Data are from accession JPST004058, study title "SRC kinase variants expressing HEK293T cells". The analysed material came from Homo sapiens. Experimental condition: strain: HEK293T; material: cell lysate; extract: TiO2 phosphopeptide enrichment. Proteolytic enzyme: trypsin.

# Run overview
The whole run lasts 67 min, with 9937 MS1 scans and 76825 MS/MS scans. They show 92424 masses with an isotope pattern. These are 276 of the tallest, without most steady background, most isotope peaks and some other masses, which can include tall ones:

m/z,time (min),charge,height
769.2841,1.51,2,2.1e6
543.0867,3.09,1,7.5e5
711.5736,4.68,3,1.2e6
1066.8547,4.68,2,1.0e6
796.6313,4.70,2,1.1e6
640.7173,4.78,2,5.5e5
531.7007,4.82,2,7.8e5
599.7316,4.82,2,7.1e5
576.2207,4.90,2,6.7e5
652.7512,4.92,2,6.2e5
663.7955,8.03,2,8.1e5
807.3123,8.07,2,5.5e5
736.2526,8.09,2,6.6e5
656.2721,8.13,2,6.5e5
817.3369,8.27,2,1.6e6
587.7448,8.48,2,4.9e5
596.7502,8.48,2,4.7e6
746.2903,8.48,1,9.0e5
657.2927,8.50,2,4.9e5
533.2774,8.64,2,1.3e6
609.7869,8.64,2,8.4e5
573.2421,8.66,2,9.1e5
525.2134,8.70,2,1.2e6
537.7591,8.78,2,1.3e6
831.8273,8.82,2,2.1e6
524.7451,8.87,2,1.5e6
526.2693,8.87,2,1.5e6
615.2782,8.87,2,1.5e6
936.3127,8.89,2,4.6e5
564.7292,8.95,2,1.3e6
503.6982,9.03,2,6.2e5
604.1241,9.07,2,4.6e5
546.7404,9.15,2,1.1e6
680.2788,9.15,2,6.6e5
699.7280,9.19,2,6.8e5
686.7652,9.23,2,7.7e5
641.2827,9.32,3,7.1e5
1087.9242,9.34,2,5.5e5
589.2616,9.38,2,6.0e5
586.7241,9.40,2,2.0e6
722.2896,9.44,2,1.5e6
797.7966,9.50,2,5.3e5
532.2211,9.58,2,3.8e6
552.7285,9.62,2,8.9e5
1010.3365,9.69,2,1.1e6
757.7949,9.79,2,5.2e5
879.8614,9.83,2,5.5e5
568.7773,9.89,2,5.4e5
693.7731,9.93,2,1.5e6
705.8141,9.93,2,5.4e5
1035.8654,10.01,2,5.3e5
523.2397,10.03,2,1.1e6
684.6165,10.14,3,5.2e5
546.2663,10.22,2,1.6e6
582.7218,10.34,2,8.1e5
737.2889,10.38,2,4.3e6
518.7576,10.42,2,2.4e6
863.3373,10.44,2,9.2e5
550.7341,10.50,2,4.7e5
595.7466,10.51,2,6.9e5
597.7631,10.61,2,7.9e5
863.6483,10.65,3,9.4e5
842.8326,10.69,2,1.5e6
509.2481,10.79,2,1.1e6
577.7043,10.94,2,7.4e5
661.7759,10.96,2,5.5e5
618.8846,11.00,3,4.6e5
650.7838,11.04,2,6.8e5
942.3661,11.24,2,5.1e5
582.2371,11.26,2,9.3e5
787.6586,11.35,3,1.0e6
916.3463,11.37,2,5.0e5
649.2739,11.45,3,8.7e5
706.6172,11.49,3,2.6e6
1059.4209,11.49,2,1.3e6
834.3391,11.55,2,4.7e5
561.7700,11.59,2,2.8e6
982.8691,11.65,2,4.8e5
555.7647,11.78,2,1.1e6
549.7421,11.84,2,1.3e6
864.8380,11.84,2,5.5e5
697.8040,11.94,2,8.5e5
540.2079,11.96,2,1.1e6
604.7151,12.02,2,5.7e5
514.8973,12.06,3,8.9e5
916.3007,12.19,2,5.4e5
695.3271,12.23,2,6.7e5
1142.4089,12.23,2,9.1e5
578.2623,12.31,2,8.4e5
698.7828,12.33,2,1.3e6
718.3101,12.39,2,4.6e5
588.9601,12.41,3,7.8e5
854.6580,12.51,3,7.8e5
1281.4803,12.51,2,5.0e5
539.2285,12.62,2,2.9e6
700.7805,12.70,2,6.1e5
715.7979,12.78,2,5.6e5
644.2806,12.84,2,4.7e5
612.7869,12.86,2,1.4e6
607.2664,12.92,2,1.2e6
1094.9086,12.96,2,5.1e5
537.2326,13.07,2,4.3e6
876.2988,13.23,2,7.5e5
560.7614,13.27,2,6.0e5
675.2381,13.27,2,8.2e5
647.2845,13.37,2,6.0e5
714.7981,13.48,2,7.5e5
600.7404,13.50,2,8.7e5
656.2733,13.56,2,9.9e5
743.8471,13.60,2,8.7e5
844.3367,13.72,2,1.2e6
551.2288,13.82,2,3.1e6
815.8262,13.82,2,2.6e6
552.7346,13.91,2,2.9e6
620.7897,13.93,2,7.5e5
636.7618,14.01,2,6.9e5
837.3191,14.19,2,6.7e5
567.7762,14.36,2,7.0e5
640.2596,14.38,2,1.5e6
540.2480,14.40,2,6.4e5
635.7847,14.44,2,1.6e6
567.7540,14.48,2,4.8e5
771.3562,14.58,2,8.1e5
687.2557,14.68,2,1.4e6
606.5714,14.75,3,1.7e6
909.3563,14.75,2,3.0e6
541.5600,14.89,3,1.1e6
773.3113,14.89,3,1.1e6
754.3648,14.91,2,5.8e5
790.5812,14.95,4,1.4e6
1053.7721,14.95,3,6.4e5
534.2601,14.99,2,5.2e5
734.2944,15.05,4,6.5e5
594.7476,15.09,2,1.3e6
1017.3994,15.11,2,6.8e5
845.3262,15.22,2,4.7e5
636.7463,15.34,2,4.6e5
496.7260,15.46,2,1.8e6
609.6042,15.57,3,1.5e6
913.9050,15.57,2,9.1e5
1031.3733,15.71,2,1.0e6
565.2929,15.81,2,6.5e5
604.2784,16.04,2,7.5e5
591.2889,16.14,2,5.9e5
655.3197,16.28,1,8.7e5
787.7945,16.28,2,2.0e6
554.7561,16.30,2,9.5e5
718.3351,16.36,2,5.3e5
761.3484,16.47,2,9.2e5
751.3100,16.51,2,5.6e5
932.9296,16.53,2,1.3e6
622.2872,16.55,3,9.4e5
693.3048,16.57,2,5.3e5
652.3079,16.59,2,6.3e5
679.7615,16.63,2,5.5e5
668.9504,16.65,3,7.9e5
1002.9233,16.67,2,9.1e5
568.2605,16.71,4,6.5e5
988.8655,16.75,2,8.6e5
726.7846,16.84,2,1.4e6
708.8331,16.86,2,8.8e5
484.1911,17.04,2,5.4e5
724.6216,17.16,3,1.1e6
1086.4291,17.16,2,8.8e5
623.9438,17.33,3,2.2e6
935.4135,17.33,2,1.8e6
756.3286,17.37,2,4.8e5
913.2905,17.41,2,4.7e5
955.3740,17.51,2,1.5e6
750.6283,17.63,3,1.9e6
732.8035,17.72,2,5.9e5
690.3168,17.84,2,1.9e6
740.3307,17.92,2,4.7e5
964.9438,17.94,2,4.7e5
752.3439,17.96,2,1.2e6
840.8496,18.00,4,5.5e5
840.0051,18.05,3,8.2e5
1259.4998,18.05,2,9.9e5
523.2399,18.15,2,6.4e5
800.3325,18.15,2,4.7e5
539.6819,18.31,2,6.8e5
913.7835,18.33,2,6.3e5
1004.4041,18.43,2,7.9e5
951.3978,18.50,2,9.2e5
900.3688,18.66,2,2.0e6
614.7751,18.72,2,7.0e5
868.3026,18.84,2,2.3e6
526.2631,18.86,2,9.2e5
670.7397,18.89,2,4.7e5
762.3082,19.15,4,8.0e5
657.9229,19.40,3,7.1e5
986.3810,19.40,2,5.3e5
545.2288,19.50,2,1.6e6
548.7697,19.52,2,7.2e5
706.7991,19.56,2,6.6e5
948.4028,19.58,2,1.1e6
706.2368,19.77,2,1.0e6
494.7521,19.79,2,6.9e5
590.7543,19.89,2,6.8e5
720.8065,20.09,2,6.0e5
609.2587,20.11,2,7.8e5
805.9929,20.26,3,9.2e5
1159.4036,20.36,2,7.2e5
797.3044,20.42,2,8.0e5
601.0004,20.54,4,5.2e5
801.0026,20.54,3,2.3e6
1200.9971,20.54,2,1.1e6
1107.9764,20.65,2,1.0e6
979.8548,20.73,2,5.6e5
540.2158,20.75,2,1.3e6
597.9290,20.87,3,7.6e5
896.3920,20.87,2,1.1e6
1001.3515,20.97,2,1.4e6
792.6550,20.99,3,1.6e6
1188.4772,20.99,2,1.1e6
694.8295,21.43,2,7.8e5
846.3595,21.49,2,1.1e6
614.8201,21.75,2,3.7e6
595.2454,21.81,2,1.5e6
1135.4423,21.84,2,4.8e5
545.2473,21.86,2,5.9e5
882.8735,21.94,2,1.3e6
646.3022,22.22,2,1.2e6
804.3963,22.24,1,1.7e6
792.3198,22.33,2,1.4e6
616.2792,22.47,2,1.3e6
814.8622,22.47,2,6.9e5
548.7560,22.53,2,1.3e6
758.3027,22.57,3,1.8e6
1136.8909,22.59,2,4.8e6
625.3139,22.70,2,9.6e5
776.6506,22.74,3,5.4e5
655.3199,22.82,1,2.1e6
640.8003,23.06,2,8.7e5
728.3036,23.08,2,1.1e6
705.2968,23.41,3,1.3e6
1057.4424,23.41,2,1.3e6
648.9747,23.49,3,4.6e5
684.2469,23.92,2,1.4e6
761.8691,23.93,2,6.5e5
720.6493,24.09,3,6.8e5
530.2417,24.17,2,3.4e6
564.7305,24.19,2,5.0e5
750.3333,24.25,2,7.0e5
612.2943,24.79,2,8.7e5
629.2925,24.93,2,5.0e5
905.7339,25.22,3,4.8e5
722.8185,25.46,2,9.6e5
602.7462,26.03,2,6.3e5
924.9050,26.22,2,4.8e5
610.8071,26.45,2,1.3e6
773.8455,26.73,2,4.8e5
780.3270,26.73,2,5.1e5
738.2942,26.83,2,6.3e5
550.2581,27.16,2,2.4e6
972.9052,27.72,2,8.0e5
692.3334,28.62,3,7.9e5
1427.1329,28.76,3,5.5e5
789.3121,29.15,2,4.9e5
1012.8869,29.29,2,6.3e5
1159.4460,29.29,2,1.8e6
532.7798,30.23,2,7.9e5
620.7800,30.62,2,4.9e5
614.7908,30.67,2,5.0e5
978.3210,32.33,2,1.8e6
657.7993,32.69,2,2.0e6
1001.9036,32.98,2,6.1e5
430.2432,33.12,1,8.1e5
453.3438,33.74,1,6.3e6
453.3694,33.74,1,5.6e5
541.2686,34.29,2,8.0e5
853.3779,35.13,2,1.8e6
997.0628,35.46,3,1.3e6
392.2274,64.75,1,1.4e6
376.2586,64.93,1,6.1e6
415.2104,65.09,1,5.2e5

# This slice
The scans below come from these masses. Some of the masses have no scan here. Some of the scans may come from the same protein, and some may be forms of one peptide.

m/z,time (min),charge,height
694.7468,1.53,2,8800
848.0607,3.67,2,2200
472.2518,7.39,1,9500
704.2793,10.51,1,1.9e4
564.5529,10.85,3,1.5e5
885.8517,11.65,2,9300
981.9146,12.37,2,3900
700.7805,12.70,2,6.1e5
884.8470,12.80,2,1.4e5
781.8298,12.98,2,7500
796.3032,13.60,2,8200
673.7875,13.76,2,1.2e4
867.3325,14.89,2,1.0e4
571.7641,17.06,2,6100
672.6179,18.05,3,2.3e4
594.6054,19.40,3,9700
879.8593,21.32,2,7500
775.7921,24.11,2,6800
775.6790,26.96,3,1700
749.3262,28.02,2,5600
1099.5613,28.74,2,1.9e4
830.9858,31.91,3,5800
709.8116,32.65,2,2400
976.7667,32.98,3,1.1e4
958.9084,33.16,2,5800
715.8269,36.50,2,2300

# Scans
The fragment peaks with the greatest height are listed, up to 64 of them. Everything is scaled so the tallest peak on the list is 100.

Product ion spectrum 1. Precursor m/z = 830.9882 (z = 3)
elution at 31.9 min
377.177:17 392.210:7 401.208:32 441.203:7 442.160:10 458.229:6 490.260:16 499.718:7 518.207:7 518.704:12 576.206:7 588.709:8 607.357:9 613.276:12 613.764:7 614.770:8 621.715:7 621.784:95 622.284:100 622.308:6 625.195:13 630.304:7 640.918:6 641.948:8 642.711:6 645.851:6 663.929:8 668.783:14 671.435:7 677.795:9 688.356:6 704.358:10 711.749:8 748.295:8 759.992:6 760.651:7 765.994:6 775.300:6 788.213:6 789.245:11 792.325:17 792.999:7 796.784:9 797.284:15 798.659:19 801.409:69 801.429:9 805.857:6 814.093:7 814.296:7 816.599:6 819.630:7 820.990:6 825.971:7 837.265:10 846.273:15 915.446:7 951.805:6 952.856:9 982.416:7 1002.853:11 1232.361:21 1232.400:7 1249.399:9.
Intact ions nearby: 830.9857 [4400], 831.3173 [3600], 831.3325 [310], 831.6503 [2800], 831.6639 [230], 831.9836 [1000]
Explained peaks:
y3 +DSR 377.177
y4 +L 490.260
y6 +DV 704.358
y7 +P 801.409
y7^2 401.208
y8 +N 915.446
y8^2 458.229
y11^2 +PDD 621.784
b5 789.245
b9^2 625.195
b15^2 951.805
y7-H2O^2 392.210
y11-NH3^2 613.276
y12-NH3^2 677.795
b9-NH3 1232.361
b9-H3PO4^2 576.206
b13-H3PO4^2 796.784
b13-NH3^2 837.265
int(PDDN) 442.160
y11^2 isotope 622.284
b13-H3PO4^2 isotope 797.284
Matches: {"QHY(+79.97)LS(+79.97)SEDEPDDNPDVLDSR": "possible, 45%", "QHY(+79.97)LSS(+79.97)EDEPDDNPDVLDSR": "unlikely, 30%", "QHYLS(+79.97)S(+79.97)EDEPDDNPDVLDSR": "unlikely, 10%"}
Source protein: Biorientation of chromosomes in cell division protein 1-like 1 (BOD1L1, Q8NFC6)

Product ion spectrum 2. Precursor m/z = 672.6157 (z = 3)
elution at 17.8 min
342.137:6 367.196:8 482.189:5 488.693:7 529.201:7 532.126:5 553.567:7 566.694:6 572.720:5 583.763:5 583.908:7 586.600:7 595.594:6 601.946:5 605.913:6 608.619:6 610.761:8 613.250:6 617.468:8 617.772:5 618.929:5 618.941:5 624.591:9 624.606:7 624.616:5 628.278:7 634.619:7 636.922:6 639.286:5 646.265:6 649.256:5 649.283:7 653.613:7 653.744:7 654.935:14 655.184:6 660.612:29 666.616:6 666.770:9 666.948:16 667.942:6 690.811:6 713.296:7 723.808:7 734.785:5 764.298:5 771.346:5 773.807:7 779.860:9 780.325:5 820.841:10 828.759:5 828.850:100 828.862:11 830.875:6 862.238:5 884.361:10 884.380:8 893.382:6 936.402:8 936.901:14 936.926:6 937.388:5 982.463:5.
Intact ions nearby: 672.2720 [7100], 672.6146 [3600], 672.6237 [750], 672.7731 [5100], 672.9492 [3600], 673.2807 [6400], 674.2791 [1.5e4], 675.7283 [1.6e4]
Explained peaks:
y3 +YGK 367.196
y8^2 529.201
y9^2 +S 572.720
y11^2 +ST 666.770
y13^2 +NL 780.325
y14^2 +P 828.850
y16^2 +SQ 936.402
y17^3 +S 653.613
y11-H3PO4^2 617.772
y14-H3PO4^2 779.860
y15-NH3^2 884.361
b4-H2O 342.137
parent-H2O^3 666.616
parent-NH3^3 666.948
y16^2 isotope 936.901
Matches: {"GSSQPNLSTSHS(+79.97)EQEYGK": "likely, 70%", "GSSQPNLSTS(+79.97)HSEQEYGK": "unlikely, 10%", "another sequence or form": "unlikely, 20%"}
Source protein: Isoform 2 of Epsin-2 (EPN2, O95208-2) (or a close relative), if the peptide is right

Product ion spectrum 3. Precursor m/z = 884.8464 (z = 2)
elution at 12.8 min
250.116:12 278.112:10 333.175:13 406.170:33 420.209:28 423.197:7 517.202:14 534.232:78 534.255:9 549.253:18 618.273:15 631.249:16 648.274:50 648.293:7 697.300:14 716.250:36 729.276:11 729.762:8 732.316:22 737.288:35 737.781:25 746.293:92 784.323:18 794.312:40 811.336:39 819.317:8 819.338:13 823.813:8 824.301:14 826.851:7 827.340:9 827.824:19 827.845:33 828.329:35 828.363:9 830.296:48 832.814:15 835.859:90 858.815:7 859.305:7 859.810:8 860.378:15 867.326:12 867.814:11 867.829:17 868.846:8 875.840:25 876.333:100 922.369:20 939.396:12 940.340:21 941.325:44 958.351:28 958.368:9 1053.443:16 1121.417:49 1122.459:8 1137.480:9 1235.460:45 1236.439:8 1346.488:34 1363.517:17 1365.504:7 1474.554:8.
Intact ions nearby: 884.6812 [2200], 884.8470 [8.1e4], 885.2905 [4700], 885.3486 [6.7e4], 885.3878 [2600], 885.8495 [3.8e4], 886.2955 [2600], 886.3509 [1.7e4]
Explained peaks:
y3 +GEK 333.175
y4 +S 420.209
y5 +E 549.253
y6 +S(+79.97) 716.250
y7 +N 830.296
y8 +Q 958.351
y9 +Y 1121.417
y10 +N 1235.460
y11 +Q 1363.517
y12^2 +Q 746.293
y13^2 +Y 827.824
b2 +NY 278.112
b3 +Q 406.170
b4 +Q 534.232
b5 +N 648.274
b6 +Y 811.336
b7 +Q 939.396
b8 +N 1053.443
y6-H3PO4 618.273
y7-H3PO4 732.316
y8-H3PO4 860.378
y8-H2O 940.340
y8-NH3 941.325
y10-H3PO4 1137.480
y11-NH3 1346.488
y12-NH3 1474.554
y12-H3PO4^2 697.300
y12-H2O^2 737.288
y12-NH3^2 737.781
y13-NH3^2 819.317
b4-NH3 517.202
b5-NH3 631.249
b6-NH3 794.312
b7-NH3 922.369
b9-H3PO4 1122.459
a2 250.116
parent-H3PO4^2 835.859
parent-H2O^2 875.840
parent-NH3^2 876.333
y13^2 isotope 828.329
Matches: {"NYQQNYQNS(+79.97)ESGEK": "probable, 90%", "NYQQNYQNSES(+79.97)GEK": "unlikely, 10%"}
Source protein: Y-box-binding protein 1 (YBX1, P67809)

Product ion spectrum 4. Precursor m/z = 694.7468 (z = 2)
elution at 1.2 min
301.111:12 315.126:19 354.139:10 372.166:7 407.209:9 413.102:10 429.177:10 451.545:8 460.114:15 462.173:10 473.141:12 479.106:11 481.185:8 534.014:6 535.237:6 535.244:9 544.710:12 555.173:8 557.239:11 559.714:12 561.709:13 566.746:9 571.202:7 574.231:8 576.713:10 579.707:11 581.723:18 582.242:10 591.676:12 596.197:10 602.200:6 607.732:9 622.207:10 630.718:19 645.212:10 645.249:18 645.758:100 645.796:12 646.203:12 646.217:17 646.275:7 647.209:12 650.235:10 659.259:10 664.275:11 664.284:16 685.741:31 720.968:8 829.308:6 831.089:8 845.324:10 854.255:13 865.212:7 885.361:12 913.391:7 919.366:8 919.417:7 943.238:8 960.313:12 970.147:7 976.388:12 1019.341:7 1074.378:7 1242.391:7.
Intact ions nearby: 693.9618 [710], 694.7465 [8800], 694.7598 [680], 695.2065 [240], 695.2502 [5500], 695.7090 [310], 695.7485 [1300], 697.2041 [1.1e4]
Explained peaks:
y5 535.237
y6 +E 664.275
y8 +S(+79.97)E 960.313
y10 +GG 1074.378
y11^2 +E 602.200
y12^2 +G 630.718
b4 315.126
b6 +GG 429.177
b9 +S(+79.97)EE 854.255
b13 1242.391
y6-H2O 646.275
y9-H3PO4 919.366
y10-H3PO4 976.388
y12-H3PO4^2 581.723
y12-NH3^2 622.207
y13-H2O^2 650.235
b5-H2O 354.139
parent-H3PO4^2 645.758
parent-H2O^2 685.741
Matches: {"AGGEGGS(+79.97)EEEGSDK": "probable, 90%", "AGGEGGSEEEGS(+79.97)DK": "unlikely, 5%"}
Source protein: Neurofilament medium polypeptide (NEFM, P07197)

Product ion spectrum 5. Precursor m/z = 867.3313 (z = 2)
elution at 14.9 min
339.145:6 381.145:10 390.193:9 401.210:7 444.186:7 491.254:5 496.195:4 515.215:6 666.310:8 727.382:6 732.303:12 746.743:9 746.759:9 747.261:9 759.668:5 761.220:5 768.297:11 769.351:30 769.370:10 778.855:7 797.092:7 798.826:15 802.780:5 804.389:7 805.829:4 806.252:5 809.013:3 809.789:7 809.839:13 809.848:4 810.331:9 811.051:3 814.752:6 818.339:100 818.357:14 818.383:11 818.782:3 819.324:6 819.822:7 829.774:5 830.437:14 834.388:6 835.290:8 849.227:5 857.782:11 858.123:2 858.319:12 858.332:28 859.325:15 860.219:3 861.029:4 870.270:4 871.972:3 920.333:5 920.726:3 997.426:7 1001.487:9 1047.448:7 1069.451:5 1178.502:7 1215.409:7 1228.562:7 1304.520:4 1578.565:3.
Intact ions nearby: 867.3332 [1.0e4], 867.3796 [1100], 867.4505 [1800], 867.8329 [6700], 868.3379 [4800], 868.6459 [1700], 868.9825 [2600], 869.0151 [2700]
Explained peaks:
y3 +PER 401.210
y7 830.437
y8 +S(+79.97) 997.426
b3 +HSN 339.145
y13-NH3^2 746.759
y14-H2O 1578.565
b8-H3PO4 806.252
parent-H3PO4^2 818.339
parent-H2O^2 858.319
y13-NH3^2 isotope 747.261
Matches: {"HSNS(+79.97)SSGS(+79.97)LTNTPER": "unlikely, 25%", "HSNSS(+79.97)SGS(+79.97)LTNTPER": "unlikely, 20%", "HSNSSS(+79.97)GS(+79.97)LTNTPER": "unlikely, 10%", "HS(+79.97)NSSSGS(+79.97)LTNTPER": "unlikely, 10%", "another sequence or form": "unlikely, 35%"}
Source protein: Hippocampus abundant transcript-like protein 1 (MFSD14B, Q5SR56), if the peptide is right

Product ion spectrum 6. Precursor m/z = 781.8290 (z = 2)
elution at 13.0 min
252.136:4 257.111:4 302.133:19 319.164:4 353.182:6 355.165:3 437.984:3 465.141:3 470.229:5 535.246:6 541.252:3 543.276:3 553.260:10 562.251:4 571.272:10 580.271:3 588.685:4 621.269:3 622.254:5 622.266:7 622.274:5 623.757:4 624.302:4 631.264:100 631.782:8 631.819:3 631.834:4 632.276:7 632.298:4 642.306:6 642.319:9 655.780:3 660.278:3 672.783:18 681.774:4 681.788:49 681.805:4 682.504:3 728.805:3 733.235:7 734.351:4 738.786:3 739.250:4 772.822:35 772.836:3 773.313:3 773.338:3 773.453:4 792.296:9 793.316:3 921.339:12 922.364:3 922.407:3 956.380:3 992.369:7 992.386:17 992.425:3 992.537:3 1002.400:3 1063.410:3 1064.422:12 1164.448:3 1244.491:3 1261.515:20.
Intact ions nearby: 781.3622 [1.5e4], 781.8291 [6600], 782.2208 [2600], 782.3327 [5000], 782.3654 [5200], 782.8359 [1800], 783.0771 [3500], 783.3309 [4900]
Explained peaks:
y3 +GDK 319.164
y5 +NE 562.251
y7 +DD 792.296
y8 +E 921.339
y9 +A 992.386
y10 +A 1063.410
y11 +T 1164.448
y12 +P 1261.515
y12^2 631.264
y13^2 +T 681.788
b3 +AET 302.133
b6 +PTA 571.272
b7 +A 642.306
b12 1244.491
y12-H2O^2 622.254
y13-H2O^2 672.783
b6-H2O 553.260
b7-H2O 624.302
a6 543.276
parent-H2O^2 772.822
parent-NH3^2 773.313
Matches: {"AETPTAAEDDNEGDK": "confident, 99%"}
Source protein: Eukaryotic translation initiation factor 5B (EIF5B, O60841)

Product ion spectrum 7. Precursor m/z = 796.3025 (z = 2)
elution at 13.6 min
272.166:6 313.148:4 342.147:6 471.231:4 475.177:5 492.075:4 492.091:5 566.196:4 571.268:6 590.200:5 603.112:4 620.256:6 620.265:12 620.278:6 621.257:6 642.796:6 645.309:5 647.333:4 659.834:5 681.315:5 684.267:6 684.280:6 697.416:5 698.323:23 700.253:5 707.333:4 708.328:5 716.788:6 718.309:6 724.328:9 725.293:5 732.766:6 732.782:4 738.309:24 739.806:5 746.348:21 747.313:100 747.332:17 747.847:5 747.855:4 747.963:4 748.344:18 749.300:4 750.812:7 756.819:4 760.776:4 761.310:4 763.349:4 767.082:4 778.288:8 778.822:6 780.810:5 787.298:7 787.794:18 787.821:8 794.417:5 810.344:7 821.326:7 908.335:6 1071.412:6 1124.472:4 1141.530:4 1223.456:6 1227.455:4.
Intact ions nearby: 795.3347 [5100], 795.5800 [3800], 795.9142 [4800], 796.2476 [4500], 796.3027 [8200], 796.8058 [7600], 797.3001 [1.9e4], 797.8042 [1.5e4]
Explained peaks:
y2 +PR 272.166
y6 684.267
y7 +H 821.326
y9 +SY 1071.412
y11^2 +PA 620.265
y14^2 +GGS(+79.97) 760.776
b9 908.335
y10-H2O 1124.472
y11-H3PO4 1141.530
y11-H3PO4^2 571.268
b7-H2O 590.200
b9-H3PO4 810.344
b14-H2O^2 700.253
parent-H3PO4^2 747.313
parent-H2O^2 787.298
parent-NH3^2 787.794
Matches: {"AGGS(+79.97)PASYHGSTS(+79.97)PR": "likely, 65%", "AGGS(+79.97)PASYHGS(+79.97)TSPR": "unlikely, 20%", "AGGS(+79.97)PASYHGST(+79.97)SPR": "unlikely, 5%"}
Source protein: Isoform 2 of Epsin-2 (EPN2, O95208-2) (or a close relative)

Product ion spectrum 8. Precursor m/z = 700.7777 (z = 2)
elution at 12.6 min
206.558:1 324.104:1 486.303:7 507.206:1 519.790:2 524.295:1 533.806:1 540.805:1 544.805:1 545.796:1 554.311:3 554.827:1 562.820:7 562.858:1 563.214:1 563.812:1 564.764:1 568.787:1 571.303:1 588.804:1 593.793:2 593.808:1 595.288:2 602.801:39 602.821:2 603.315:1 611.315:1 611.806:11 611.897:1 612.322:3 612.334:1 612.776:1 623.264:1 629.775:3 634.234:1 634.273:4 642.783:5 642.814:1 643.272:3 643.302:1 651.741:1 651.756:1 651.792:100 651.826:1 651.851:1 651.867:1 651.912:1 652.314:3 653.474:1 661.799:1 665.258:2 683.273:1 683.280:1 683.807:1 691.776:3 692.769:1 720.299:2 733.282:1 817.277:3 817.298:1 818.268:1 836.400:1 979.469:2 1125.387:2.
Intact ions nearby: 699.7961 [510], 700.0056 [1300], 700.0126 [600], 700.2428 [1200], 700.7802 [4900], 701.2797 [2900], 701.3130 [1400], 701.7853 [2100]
Explained peaks: nothing assigned
Matches: no reliable match

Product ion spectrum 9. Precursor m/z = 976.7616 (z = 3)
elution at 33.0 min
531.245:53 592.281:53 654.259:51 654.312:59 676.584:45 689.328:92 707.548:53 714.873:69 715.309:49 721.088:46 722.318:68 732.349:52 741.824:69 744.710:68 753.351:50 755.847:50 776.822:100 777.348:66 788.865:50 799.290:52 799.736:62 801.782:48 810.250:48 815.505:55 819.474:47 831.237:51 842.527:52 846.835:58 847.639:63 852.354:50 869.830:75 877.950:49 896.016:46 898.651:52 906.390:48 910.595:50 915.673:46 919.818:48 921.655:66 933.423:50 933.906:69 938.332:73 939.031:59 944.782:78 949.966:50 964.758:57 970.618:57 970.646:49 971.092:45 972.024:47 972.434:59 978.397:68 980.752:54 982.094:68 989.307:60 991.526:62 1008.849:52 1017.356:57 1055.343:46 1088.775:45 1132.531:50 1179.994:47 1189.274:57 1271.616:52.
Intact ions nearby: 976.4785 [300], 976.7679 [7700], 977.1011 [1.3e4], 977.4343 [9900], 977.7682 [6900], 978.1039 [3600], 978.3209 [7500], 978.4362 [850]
Explained peaks:
y9 933.423
y10^2 +Q 531.245
y11 +A 1132.531
b13^2 776.822
parent-NH3^3 971.092
Matches: {"S(+79.97)EPVKEESSELEQPFAQDTSSVGPDR": "possible, 45%", "SEPVKEES(+79.97)SELEQPFAQDTSSVGPDR": "unlikely, 10%", "SEPVKEESS(+79.97)ELEQPFAQDTSSVGPDR": "unlikely, 5%", "another sequence or form": "possible, 40%"}
Source protein: Scaffold attachment factor B1 (SAFB, Q15424) (or a close relative), if the peptide is right

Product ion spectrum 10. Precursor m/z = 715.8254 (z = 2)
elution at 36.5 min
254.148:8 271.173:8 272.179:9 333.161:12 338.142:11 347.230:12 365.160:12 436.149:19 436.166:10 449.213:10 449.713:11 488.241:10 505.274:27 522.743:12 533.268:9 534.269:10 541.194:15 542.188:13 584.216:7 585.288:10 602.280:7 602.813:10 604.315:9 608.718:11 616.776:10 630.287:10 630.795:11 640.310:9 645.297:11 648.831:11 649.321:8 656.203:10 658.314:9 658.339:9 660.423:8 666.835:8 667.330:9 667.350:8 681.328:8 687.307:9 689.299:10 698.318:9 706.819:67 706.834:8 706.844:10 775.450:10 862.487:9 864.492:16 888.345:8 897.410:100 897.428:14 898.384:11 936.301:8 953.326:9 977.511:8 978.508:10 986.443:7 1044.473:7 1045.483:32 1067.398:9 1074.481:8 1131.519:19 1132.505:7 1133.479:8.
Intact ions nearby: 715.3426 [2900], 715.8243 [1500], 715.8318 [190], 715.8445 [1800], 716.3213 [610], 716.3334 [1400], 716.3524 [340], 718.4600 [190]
Explained peaks:
y3 +SLK 347.230
y6 +SIL 660.423
y7 +D 775.450
y8 +S 862.487
y9 +D 977.511
b6 656.203
y12-H3PO4^2 602.813
b9-H2O 953.326
b10-H3PO4 986.443
b10-NH3 1067.398
parent-H3PO4^2 666.835
parent-H2O^2 706.819
y9 isotope 978.508
Matches: {"QAS(+79.97)SDSDSILSLK": "possible, 50%", "QASS(+79.97)DSDSILSLK": "possible, 50%"}
Source protein: Adenomatous polyposis coli protein (APC, P25054)

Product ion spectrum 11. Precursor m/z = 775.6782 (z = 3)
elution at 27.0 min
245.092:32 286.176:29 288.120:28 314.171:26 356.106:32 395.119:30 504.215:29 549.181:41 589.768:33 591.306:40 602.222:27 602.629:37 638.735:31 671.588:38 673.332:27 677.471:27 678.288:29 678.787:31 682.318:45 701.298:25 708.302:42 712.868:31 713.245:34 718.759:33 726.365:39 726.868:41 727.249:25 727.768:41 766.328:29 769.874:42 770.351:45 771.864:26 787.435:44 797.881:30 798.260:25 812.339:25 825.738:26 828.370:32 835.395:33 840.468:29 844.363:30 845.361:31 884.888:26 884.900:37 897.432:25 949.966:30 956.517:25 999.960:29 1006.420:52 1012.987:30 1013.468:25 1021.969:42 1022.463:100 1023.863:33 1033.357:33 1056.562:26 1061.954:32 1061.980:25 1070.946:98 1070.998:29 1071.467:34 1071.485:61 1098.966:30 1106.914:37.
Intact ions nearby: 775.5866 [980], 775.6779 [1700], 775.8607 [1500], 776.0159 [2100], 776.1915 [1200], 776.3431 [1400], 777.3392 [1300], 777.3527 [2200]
Explained peaks:
y13^2 770.351
y18^2 1006.420
y19^2 +E 1070.946
b3 +AIE 314.171
y16-H3PO4^2 835.395
y19-H3PO4^2 1021.969
y19-H2O^2 1061.954
a3 286.176
y19-H3PO4^2 isotope 1022.463
Matches: {"AIEDEGGNPDEIEITS(+79.97)EGNKK": "unlikely, 35%", "AIEDEGGNPDEIEIT(+79.97)SEGNKK": "unlikely, 25%", "another sequence or form": "possible, 40%"}
Source protein: Scaffold attachment factor B1 (SAFB, Q15424), if the peptide is right

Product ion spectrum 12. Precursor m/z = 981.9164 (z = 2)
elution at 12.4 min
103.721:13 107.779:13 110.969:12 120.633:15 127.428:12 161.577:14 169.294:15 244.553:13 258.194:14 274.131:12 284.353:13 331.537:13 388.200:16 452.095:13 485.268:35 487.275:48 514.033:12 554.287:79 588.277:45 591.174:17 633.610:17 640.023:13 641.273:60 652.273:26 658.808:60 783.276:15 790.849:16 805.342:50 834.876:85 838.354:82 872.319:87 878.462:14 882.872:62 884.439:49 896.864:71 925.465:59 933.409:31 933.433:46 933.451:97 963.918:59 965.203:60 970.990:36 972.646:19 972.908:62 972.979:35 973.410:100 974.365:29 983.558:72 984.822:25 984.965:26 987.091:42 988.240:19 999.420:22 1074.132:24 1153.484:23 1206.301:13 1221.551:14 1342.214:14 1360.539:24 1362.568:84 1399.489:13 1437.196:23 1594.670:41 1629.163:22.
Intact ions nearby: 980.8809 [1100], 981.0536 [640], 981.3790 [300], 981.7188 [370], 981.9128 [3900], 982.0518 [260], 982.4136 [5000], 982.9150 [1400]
Explained peaks:
y16^2 882.872
b5 485.268
b6 +S(+79.97) 652.273
y15-H2O^2 838.354
b6-H3PO4 554.287
parent-H2O^2 972.908
parent-NH3^2 973.410
Matches: {"TPASKS(+79.97)PS(+79.97)EGQTATTSPR": "unlikely, 20%", "TPASKS(+79.97)PSEGQTATTS(+79.97)PR": "unlikely, 15%", "T(+79.97)PASKSPSEGQTATTS(+79.97)PR": "unlikely, 5%", "T(+79.97)PASKSPS(+79.97)EGQTATTSPR": "unlikely, 5%", "another sequence or form": "possible, 55%"}
Source protein: Adenomatous polyposis coli protein (APC, P25054), if the peptide is right

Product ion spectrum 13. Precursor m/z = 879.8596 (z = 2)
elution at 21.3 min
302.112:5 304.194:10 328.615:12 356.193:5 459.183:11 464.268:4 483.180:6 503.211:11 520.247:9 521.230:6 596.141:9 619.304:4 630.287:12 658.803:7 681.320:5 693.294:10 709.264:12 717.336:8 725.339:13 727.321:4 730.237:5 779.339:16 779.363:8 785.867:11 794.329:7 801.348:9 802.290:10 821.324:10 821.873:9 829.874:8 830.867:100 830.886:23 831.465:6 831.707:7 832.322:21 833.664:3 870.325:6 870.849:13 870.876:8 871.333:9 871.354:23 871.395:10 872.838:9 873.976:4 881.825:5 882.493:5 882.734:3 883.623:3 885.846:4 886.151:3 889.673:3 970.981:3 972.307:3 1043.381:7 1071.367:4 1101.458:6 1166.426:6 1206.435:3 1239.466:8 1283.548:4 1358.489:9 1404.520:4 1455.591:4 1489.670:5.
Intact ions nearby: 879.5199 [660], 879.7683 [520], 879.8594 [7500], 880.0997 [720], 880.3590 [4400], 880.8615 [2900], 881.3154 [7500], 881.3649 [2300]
Explained peaks:
y5 619.304
y6 +C(+57.02) 779.339
y10^2 630.287
b7 730.237
b11 1239.466
b6-H3PO4 503.211
parent-H3PO4^2 830.867
parent-H2O^2 870.849
parent-NH3^2 871.333
parent-H2O^2 isotope 871.354
Matches: {"S(+79.97)SGSTTELHC(+57.02)VTDER": "unlikely, 35%", "SSGS(+79.97)TTELHC(+57.02)VTDER": "unlikely, 20%", "SSGST(+79.97)TELHC(+57.02)VTDER": "unlikely, 15%", "SS(+79.97)GSTTELHC(+57.02)VTDER": "unlikely, 15%"}
Source protein: Adenomatous polyposis coli protein (APC, P25054)

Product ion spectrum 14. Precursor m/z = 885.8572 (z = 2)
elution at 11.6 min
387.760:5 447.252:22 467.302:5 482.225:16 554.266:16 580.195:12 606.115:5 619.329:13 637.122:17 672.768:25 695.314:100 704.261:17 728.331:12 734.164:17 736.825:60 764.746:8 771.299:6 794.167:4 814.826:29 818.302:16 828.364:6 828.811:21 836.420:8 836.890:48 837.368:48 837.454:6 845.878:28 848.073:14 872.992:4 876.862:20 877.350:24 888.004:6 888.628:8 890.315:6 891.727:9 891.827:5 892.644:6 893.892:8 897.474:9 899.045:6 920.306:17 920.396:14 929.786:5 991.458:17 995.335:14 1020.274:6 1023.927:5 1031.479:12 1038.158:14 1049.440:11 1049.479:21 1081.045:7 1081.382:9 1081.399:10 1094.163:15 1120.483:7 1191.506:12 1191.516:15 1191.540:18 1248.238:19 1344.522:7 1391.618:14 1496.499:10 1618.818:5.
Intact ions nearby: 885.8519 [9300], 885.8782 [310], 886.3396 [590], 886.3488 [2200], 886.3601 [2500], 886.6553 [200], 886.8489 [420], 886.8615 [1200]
Explained peaks:
y4 447.252
y8 920.396
y9 +E 1049.440
y10 +A 1120.483
y11 +A 1191.516
y13^2 +PT 695.314
b5 580.195
b10 1081.382
b14 1496.499
y14-H3PO4^2 736.825
b5-H3PO4 482.225
b7-H2O 704.261
parent-H2O^2 876.862
parent-NH3^2 877.350
Matches: {"AET(+79.97)PTAAEDDNEGDKK": "confident, 98%"}
Source protein: Eukaryotic translation initiation factor 5B (EIF5B, O60841)

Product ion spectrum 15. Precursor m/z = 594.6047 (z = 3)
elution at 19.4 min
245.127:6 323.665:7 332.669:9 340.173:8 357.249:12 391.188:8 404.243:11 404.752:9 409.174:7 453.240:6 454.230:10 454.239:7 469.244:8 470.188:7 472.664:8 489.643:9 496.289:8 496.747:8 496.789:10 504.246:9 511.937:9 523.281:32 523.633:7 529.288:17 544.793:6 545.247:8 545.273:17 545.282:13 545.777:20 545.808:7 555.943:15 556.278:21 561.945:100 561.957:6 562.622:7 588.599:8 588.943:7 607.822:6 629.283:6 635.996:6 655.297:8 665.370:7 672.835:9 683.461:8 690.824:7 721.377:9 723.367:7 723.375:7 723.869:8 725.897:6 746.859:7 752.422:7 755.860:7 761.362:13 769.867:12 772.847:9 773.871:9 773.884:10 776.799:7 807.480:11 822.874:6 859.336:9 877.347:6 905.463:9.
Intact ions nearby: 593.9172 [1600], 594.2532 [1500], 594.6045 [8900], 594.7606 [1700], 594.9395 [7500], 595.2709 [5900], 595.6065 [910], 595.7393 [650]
Explained peaks:
y3 +PLK 357.249
y8 905.463
y8^2 453.240
y9^2 +S 496.747
y10^2 +P 545.273
y15^2 822.874
b8 877.347
y8-H3PO4 807.480
y8-H3PO4^2 404.243
y10-H3PO4^2 496.289
y13-H3PO4^2 672.835
y14-H3PO4^2 723.367
y15-H3PO4^2 773.884
b8-H2O 859.336
parent-H3PO4^3 561.945
parent-H2O^3 588.599
y10-H3PO4^2 isotope 496.789
y10^2 isotope 545.777
y14-H3PO4^2 isotope 723.869
Matches: {"HTTSVS(+79.97)PSPAGRS(+79.97)PLK": "likely, 65%", "HTTS(+79.97)VSPSPAGRS(+79.97)PLK": "unlikely, 20%", "another sequence or form": "unlikely, 15%"}
Source protein: Dedicator of cytokinesis protein 4 (DOCK4, Q8N1I0)

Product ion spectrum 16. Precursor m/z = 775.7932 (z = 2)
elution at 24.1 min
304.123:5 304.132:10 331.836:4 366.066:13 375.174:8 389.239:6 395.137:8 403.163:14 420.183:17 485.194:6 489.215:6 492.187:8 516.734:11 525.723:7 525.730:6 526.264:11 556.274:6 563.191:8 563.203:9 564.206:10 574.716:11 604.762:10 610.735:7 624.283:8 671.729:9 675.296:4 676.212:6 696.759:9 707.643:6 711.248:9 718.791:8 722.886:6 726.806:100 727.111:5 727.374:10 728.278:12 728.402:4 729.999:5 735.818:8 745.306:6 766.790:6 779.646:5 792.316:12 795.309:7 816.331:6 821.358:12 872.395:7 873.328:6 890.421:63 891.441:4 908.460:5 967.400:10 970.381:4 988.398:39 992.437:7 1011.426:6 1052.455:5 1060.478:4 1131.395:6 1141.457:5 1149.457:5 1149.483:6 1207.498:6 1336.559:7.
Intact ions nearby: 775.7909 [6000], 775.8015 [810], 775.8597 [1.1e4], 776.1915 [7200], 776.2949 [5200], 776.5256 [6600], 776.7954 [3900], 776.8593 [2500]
Explained peaks:
y5 728.278
y7 +PY 988.398
y8^2 +C(+57.02) 574.716
b4 403.163
b5 +C(+57.02) 563.191
y5-NH3 711.248
y6-H2O 873.328
y7-H3PO4 890.421
y7-H2O 970.381
y8-NH3 1131.395
y8-H3PO4^2 525.730
b10-NH3^2 610.735
a3 304.132
parent-H3PO4^2 726.806
parent-H2O^2 766.790
int(YAC(+57.02)) 395.137
Matches: {"(-17.03)-QGYAC(+57.02)PYYHNS(+79.97)K": "likely, 80%", "(-17.03)-QGYAC(+57.02)PYY(+79.97)HNSK": "unlikely, 5%"}
Source protein: RING finger protein unkempt homolog (UNK, Q9C0B0)

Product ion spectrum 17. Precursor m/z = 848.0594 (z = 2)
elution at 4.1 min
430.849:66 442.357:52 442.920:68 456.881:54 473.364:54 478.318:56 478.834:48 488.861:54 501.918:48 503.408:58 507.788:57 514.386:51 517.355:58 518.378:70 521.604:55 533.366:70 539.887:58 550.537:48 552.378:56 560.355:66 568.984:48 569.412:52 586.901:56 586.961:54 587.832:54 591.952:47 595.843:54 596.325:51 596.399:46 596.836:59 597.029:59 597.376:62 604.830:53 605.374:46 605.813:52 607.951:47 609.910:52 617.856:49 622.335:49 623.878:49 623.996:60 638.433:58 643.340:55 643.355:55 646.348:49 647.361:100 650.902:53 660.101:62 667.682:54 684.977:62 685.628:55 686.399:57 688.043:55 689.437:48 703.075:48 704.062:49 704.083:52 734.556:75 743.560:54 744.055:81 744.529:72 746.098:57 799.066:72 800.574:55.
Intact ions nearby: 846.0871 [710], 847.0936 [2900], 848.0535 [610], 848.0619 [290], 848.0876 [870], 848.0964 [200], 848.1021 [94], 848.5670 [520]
Explained peaks: nothing assigned
Matches: no peptide assigned

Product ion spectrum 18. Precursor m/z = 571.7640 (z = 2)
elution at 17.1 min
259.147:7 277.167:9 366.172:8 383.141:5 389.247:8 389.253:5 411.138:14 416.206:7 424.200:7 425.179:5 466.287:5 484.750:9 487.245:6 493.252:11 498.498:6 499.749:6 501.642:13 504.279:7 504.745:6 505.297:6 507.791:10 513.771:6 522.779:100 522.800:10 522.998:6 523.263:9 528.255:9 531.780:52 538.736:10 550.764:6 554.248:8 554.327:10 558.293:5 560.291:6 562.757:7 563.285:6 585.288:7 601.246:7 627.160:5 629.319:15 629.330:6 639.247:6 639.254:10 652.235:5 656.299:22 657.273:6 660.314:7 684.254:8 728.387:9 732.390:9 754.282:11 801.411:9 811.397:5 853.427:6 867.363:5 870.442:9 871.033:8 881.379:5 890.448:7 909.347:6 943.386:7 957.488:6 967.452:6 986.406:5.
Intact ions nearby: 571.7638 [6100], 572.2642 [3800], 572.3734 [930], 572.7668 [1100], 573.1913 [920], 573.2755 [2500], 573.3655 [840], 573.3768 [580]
Explained peaks:
y3 +LTR 389.253
y4 +D 504.279
y6 +EV 732.390
y8^2 +RS(+79.97) 528.255
b3 +SRS(+79.97) 411.138
b5 +EV 639.247
b6 +D 754.282
b7 +L 867.363
y4-NH3 487.245
y7-H3PO4 801.411
y7-H2O 881.379
b6-H3PO4 656.299
b7-H2O^2 425.179
b8-H3PO4 870.442
a3 383.141
parent-H3PO4^2 522.779
parent-H2O^2 562.757
Matches: {"SRS(+79.97)EVDLTR": "probable, 95%"}
Source protein: GMP reductase 2 (GMPR2, Q9P2T1)

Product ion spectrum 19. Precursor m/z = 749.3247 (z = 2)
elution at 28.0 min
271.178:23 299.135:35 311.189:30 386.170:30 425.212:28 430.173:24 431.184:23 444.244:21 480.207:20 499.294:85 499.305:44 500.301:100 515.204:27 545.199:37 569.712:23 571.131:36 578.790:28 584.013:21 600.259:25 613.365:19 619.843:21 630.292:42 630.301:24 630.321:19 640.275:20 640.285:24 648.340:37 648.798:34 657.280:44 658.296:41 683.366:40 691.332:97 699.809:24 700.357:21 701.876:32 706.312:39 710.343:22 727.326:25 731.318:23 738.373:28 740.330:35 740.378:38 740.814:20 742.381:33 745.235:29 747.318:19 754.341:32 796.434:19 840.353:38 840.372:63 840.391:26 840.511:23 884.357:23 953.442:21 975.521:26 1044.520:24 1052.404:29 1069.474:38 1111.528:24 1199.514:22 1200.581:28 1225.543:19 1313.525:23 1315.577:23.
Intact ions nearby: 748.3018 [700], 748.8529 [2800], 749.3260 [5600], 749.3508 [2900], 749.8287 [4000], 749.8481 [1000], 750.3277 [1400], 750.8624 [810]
Explained peaks:
y4 499.294
y7 +SSS(+79.97) 840.353
y8 +I 953.442
y10 +MD 1199.514
y10^2 600.259
y11^2 +N 657.280
b3 +SPN 299.135
b4 +M 430.173
b5 +D 545.199
b6 +I 658.296
y2-NH3 271.178
y7-H3PO4 742.381
b6-H2O 640.275
b12-H3PO4 1225.543
a6 630.292
parent-H2O^2 740.330
parent-NH3^2 740.814
Matches: {"SPNMDISSS(+79.97)PNIR": "likely, 70%", "SPNMDISS(+79.97)SPNIR": "unlikely, 20%", "SPNMDIS(+79.97)SSPNIR": "unlikely, 10%"}
Source protein: Bromodomain and WD repeat-containing protein 3 (BRWD3, Q6RI45)

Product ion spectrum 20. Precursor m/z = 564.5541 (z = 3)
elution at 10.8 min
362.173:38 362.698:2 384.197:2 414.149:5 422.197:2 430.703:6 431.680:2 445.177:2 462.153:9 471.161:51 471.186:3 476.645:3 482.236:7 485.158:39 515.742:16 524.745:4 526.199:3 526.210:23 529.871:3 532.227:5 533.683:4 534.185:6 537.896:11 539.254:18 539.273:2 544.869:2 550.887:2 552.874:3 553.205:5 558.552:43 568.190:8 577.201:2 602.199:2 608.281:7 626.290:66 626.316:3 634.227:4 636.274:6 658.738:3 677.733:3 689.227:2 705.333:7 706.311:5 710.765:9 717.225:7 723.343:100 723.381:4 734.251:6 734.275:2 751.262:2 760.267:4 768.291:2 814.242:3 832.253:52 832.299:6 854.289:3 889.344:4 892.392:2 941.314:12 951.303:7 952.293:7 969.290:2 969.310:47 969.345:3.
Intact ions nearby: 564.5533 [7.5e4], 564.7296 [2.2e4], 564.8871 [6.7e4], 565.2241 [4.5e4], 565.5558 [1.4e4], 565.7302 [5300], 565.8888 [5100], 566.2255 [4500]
Explained peaks:
y4 482.236
y5 +G 539.254
y6 +S 626.290
y7 +P 723.343
y7^2 362.173
y8^2 +H 430.703
y12^2 710.765
y13^3 +R 526.210
b5 717.225
b6 +D 832.253
b7 +H 969.310
b7^2 485.158
b8^2 +P 533.683
b9^2 +S 577.201
b11^2 +GG 634.227
b12^2 +S 677.733
y6-H2O 608.281
y7-H2O 705.333
y7-NH3 706.311
y8-NH3^2 422.197
b6-H2O 814.242
b7-H2O 951.303
b7-NH3 952.293
b7-NH3^2 476.645
b9-H2O^2 568.190
a5 689.227
a7 941.314
parent-H2O^3 558.552
int(RDY(+79.97)S) 602.199
b8^2 isotope 534.185
Matches: {"DRDY(+79.97)SDHPSGGSYR": "confident, 99%"}
Source protein: RNA-binding motif protein, X chromosome (RBMX, P38159) (or a close relative)

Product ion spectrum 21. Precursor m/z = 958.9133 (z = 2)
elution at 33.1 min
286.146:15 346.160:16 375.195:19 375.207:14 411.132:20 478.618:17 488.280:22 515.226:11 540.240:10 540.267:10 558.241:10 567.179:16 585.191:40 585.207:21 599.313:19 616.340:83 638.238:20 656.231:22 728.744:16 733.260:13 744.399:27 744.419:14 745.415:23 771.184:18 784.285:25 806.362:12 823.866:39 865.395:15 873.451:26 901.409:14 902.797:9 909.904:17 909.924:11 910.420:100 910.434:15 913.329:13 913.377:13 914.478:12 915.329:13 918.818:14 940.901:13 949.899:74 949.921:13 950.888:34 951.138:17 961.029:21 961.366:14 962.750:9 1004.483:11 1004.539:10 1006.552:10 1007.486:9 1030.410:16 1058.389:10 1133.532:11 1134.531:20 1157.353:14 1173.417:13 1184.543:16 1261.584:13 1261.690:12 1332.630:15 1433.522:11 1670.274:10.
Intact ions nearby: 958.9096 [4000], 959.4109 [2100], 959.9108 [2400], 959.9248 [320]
Explained peaks:
y3 +AER 375.195
y4 +L 488.280
y5 +Q 616.340
y6 +Q 744.399
y7 +E 873.451
y8 +M 1004.483
y9 +E 1133.532
y10 +Q 1261.584
y11 +A 1332.630
b4 411.132
b6 +SS 585.191
b7 +A 656.231
b8 +Q 784.285
b9 +E 913.329
b11 +ME 1173.417
y2-H2O 286.146
y5-NH3 599.313
y15-H3PO4^2 823.866
b6-H2O 567.179
b7-H3PO4 558.241
parent-H3PO4^2 909.924
parent-H2O^2 949.899
parent-H3PO4^2 isotope 910.434
Matches: {"ATAS(+79.97)SSAQEMEQQLAER": "possible, 60%", "ATASS(+79.97)SAQEMEQQLAER": "unlikely, 15%", "ATASSS(+79.97)AQEMEQQLAER": "unlikely, 15%", "AT(+79.97)ASSSAQEMEQQLAER": "unlikely, 5%"}
Source protein: COP9 signalosome complex subunit 7b (COPS7B, Q9H9Q2)

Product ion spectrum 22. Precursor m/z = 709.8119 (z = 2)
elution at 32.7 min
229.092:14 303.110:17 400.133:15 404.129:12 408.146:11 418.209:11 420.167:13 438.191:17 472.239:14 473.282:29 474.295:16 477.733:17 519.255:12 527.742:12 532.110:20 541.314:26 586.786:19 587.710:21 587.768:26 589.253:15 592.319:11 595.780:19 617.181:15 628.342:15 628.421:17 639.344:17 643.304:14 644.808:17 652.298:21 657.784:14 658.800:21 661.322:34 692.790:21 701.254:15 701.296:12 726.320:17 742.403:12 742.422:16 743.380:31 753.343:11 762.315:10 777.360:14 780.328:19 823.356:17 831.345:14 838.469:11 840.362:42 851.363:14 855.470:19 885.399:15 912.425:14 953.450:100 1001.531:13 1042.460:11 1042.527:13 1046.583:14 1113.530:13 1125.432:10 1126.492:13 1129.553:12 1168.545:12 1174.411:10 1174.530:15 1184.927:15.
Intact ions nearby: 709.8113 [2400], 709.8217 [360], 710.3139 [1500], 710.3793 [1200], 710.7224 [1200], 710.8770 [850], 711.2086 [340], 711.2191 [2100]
Explained peaks:
y6 726.320
y7 +N 840.362
y8 +L 953.450
b3 +NMG 303.110
b7 780.328
y5-H3PO4 541.314
y6-H3PO4 628.342
y8-H3PO4 855.470
b7-H2O 762.315
parent-NH3^2 701.296
Matches: {"NMGYLNSS(+79.97)PLSR": "possible, 55%", "NMGYLNSSPLS(+79.97)R": "unlikely, 35%", "another sequence or form": "unlikely, 10%"}
Source protein: Cilia- and flagella-associated protein 97 (CFAP97, Q9P2B7)

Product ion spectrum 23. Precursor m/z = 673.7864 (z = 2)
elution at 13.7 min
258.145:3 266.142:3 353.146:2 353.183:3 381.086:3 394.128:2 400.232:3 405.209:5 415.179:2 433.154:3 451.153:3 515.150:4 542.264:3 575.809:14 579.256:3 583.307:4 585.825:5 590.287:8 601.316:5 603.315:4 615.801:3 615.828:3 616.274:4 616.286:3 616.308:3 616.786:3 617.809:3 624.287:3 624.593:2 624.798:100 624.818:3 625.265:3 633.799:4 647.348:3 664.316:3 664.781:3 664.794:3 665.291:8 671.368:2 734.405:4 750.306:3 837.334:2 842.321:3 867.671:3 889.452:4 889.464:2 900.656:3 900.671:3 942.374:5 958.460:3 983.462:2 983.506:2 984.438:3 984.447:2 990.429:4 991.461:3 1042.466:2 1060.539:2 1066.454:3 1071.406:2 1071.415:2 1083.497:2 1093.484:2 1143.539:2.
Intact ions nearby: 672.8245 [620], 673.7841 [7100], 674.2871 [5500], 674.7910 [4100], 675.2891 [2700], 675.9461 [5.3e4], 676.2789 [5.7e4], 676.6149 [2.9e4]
Explained peaks:
y5 601.316
y10^2 590.287
b4 451.153
b5 +K 579.256
b8 +S(+79.97)PV 942.374
b9 +E 1071.415
y2-H2O 258.145
y5-H2O 583.307
y6-H2O 750.306
b4-H3PO4 353.183
b4-H2O 433.154
parent-H3PO4^2 624.798
parent-H2O^2 664.781
Matches: {"S(+79.97)PVSKS(+79.97)PVEEK": "confident, 98%"}
Source protein: Neurofilament medium polypeptide (NEFM, P07197)

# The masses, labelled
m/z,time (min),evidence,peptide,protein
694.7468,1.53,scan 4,AGGEGGS(+79.97)EEEGSDK (site uncertain),NEFM
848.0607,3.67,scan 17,not assigned,-
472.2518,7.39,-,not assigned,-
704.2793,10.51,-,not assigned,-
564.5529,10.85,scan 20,DRDY(+79.97)SDHPSGGSYR,RBMX (or a close relative)
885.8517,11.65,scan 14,AET(+79.97)PTAAEDDNEGDKK,EIF5B
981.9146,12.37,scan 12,TPASKS(+79.97)PS(+79.97)EGQTATTSPR (only a guess),"APC, if the peptide is right"
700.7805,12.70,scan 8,not assigned,-
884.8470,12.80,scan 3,NYQQNYQNS(+79.97)ESGEK (site uncertain),YBX1
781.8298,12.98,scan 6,AETPTAAEDDNEGDK,EIF5B
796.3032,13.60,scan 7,AGGS(+79.97)PASYHGSTS(+79.97)PR (site uncertain),EPN2 (or a close relative)
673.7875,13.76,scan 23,S(+79.97)PVSKS(+79.97)PVEEK,NEFM
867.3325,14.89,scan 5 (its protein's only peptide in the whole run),HSNS(+79.97)SSGS(+79.97)LTNTPER (only a guess),"MFSD14B, if the peptide is right (rests on one peptide)"
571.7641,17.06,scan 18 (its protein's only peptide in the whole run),SRS(+79.97)EVDLTR,GMPR2 (rests on one peptide)
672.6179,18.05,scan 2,GSSQPNLSTSHS(+79.97)EQEYGK (uncertain),"EPN2 (or a close relative), if the peptide is right"
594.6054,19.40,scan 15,HTTSVS(+79.97)PSPAGRS(+79.97)PLK (site uncertain),DOCK4
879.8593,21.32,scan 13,S(+79.97)SGSTTELHC(+57.02)VTDER (site uncertain),APC
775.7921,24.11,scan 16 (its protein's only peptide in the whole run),(-17.03)-QGYAC(+57.02)PYYHNS(+79.97)K (site uncertain),UNK (rests on one peptide)
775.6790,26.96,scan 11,AIEDEGGNPDEIEITS(+79.97)EGNKK (only a guess),"SAFB, if the peptide is right"
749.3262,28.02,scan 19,SPNMDISSS(+79.97)PNIR (site uncertain),BRWD3
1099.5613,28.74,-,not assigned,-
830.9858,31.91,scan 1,QHY(+79.97)LS(+79.97)SEDEPDDNPDVLDSR (site uncertain),BOD1L1
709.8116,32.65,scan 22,NMGYLNSS(+79.97)PLSR (site uncertain),CFAP97
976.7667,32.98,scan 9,S(+79.97)EPVKEESSELEQPFAQDTSSVGPDR (only a guess),"SAFB (or a close relative), if the peptide is right"
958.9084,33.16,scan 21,ATAS(+79.97)SSAQEMEQQLAER (site uncertain),COPS7B
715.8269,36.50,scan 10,QAS(+79.97)SDSDSILSLK (site uncertain),APC

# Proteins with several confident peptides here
- Scans 4 and 23: 2 peptides of Neurofilament medium polypeptide (NEFM, P07197). These scans cover residues 667-677 and 777-790 of its 916 residues.
- Scans 6 and 14: 2 peptides of Eukaryotic translation initiation factor 5B (EIF5B, O60841). These scans cover residues 299-314 of its 1220 residues.
- Scans 10 and 13: 2 peptides of Adenomatous polyposis coli protein (APC, P25054). These scans cover residues 905-919 and 2127-2139 of its 2843 residues. Scan 12 may belong here too.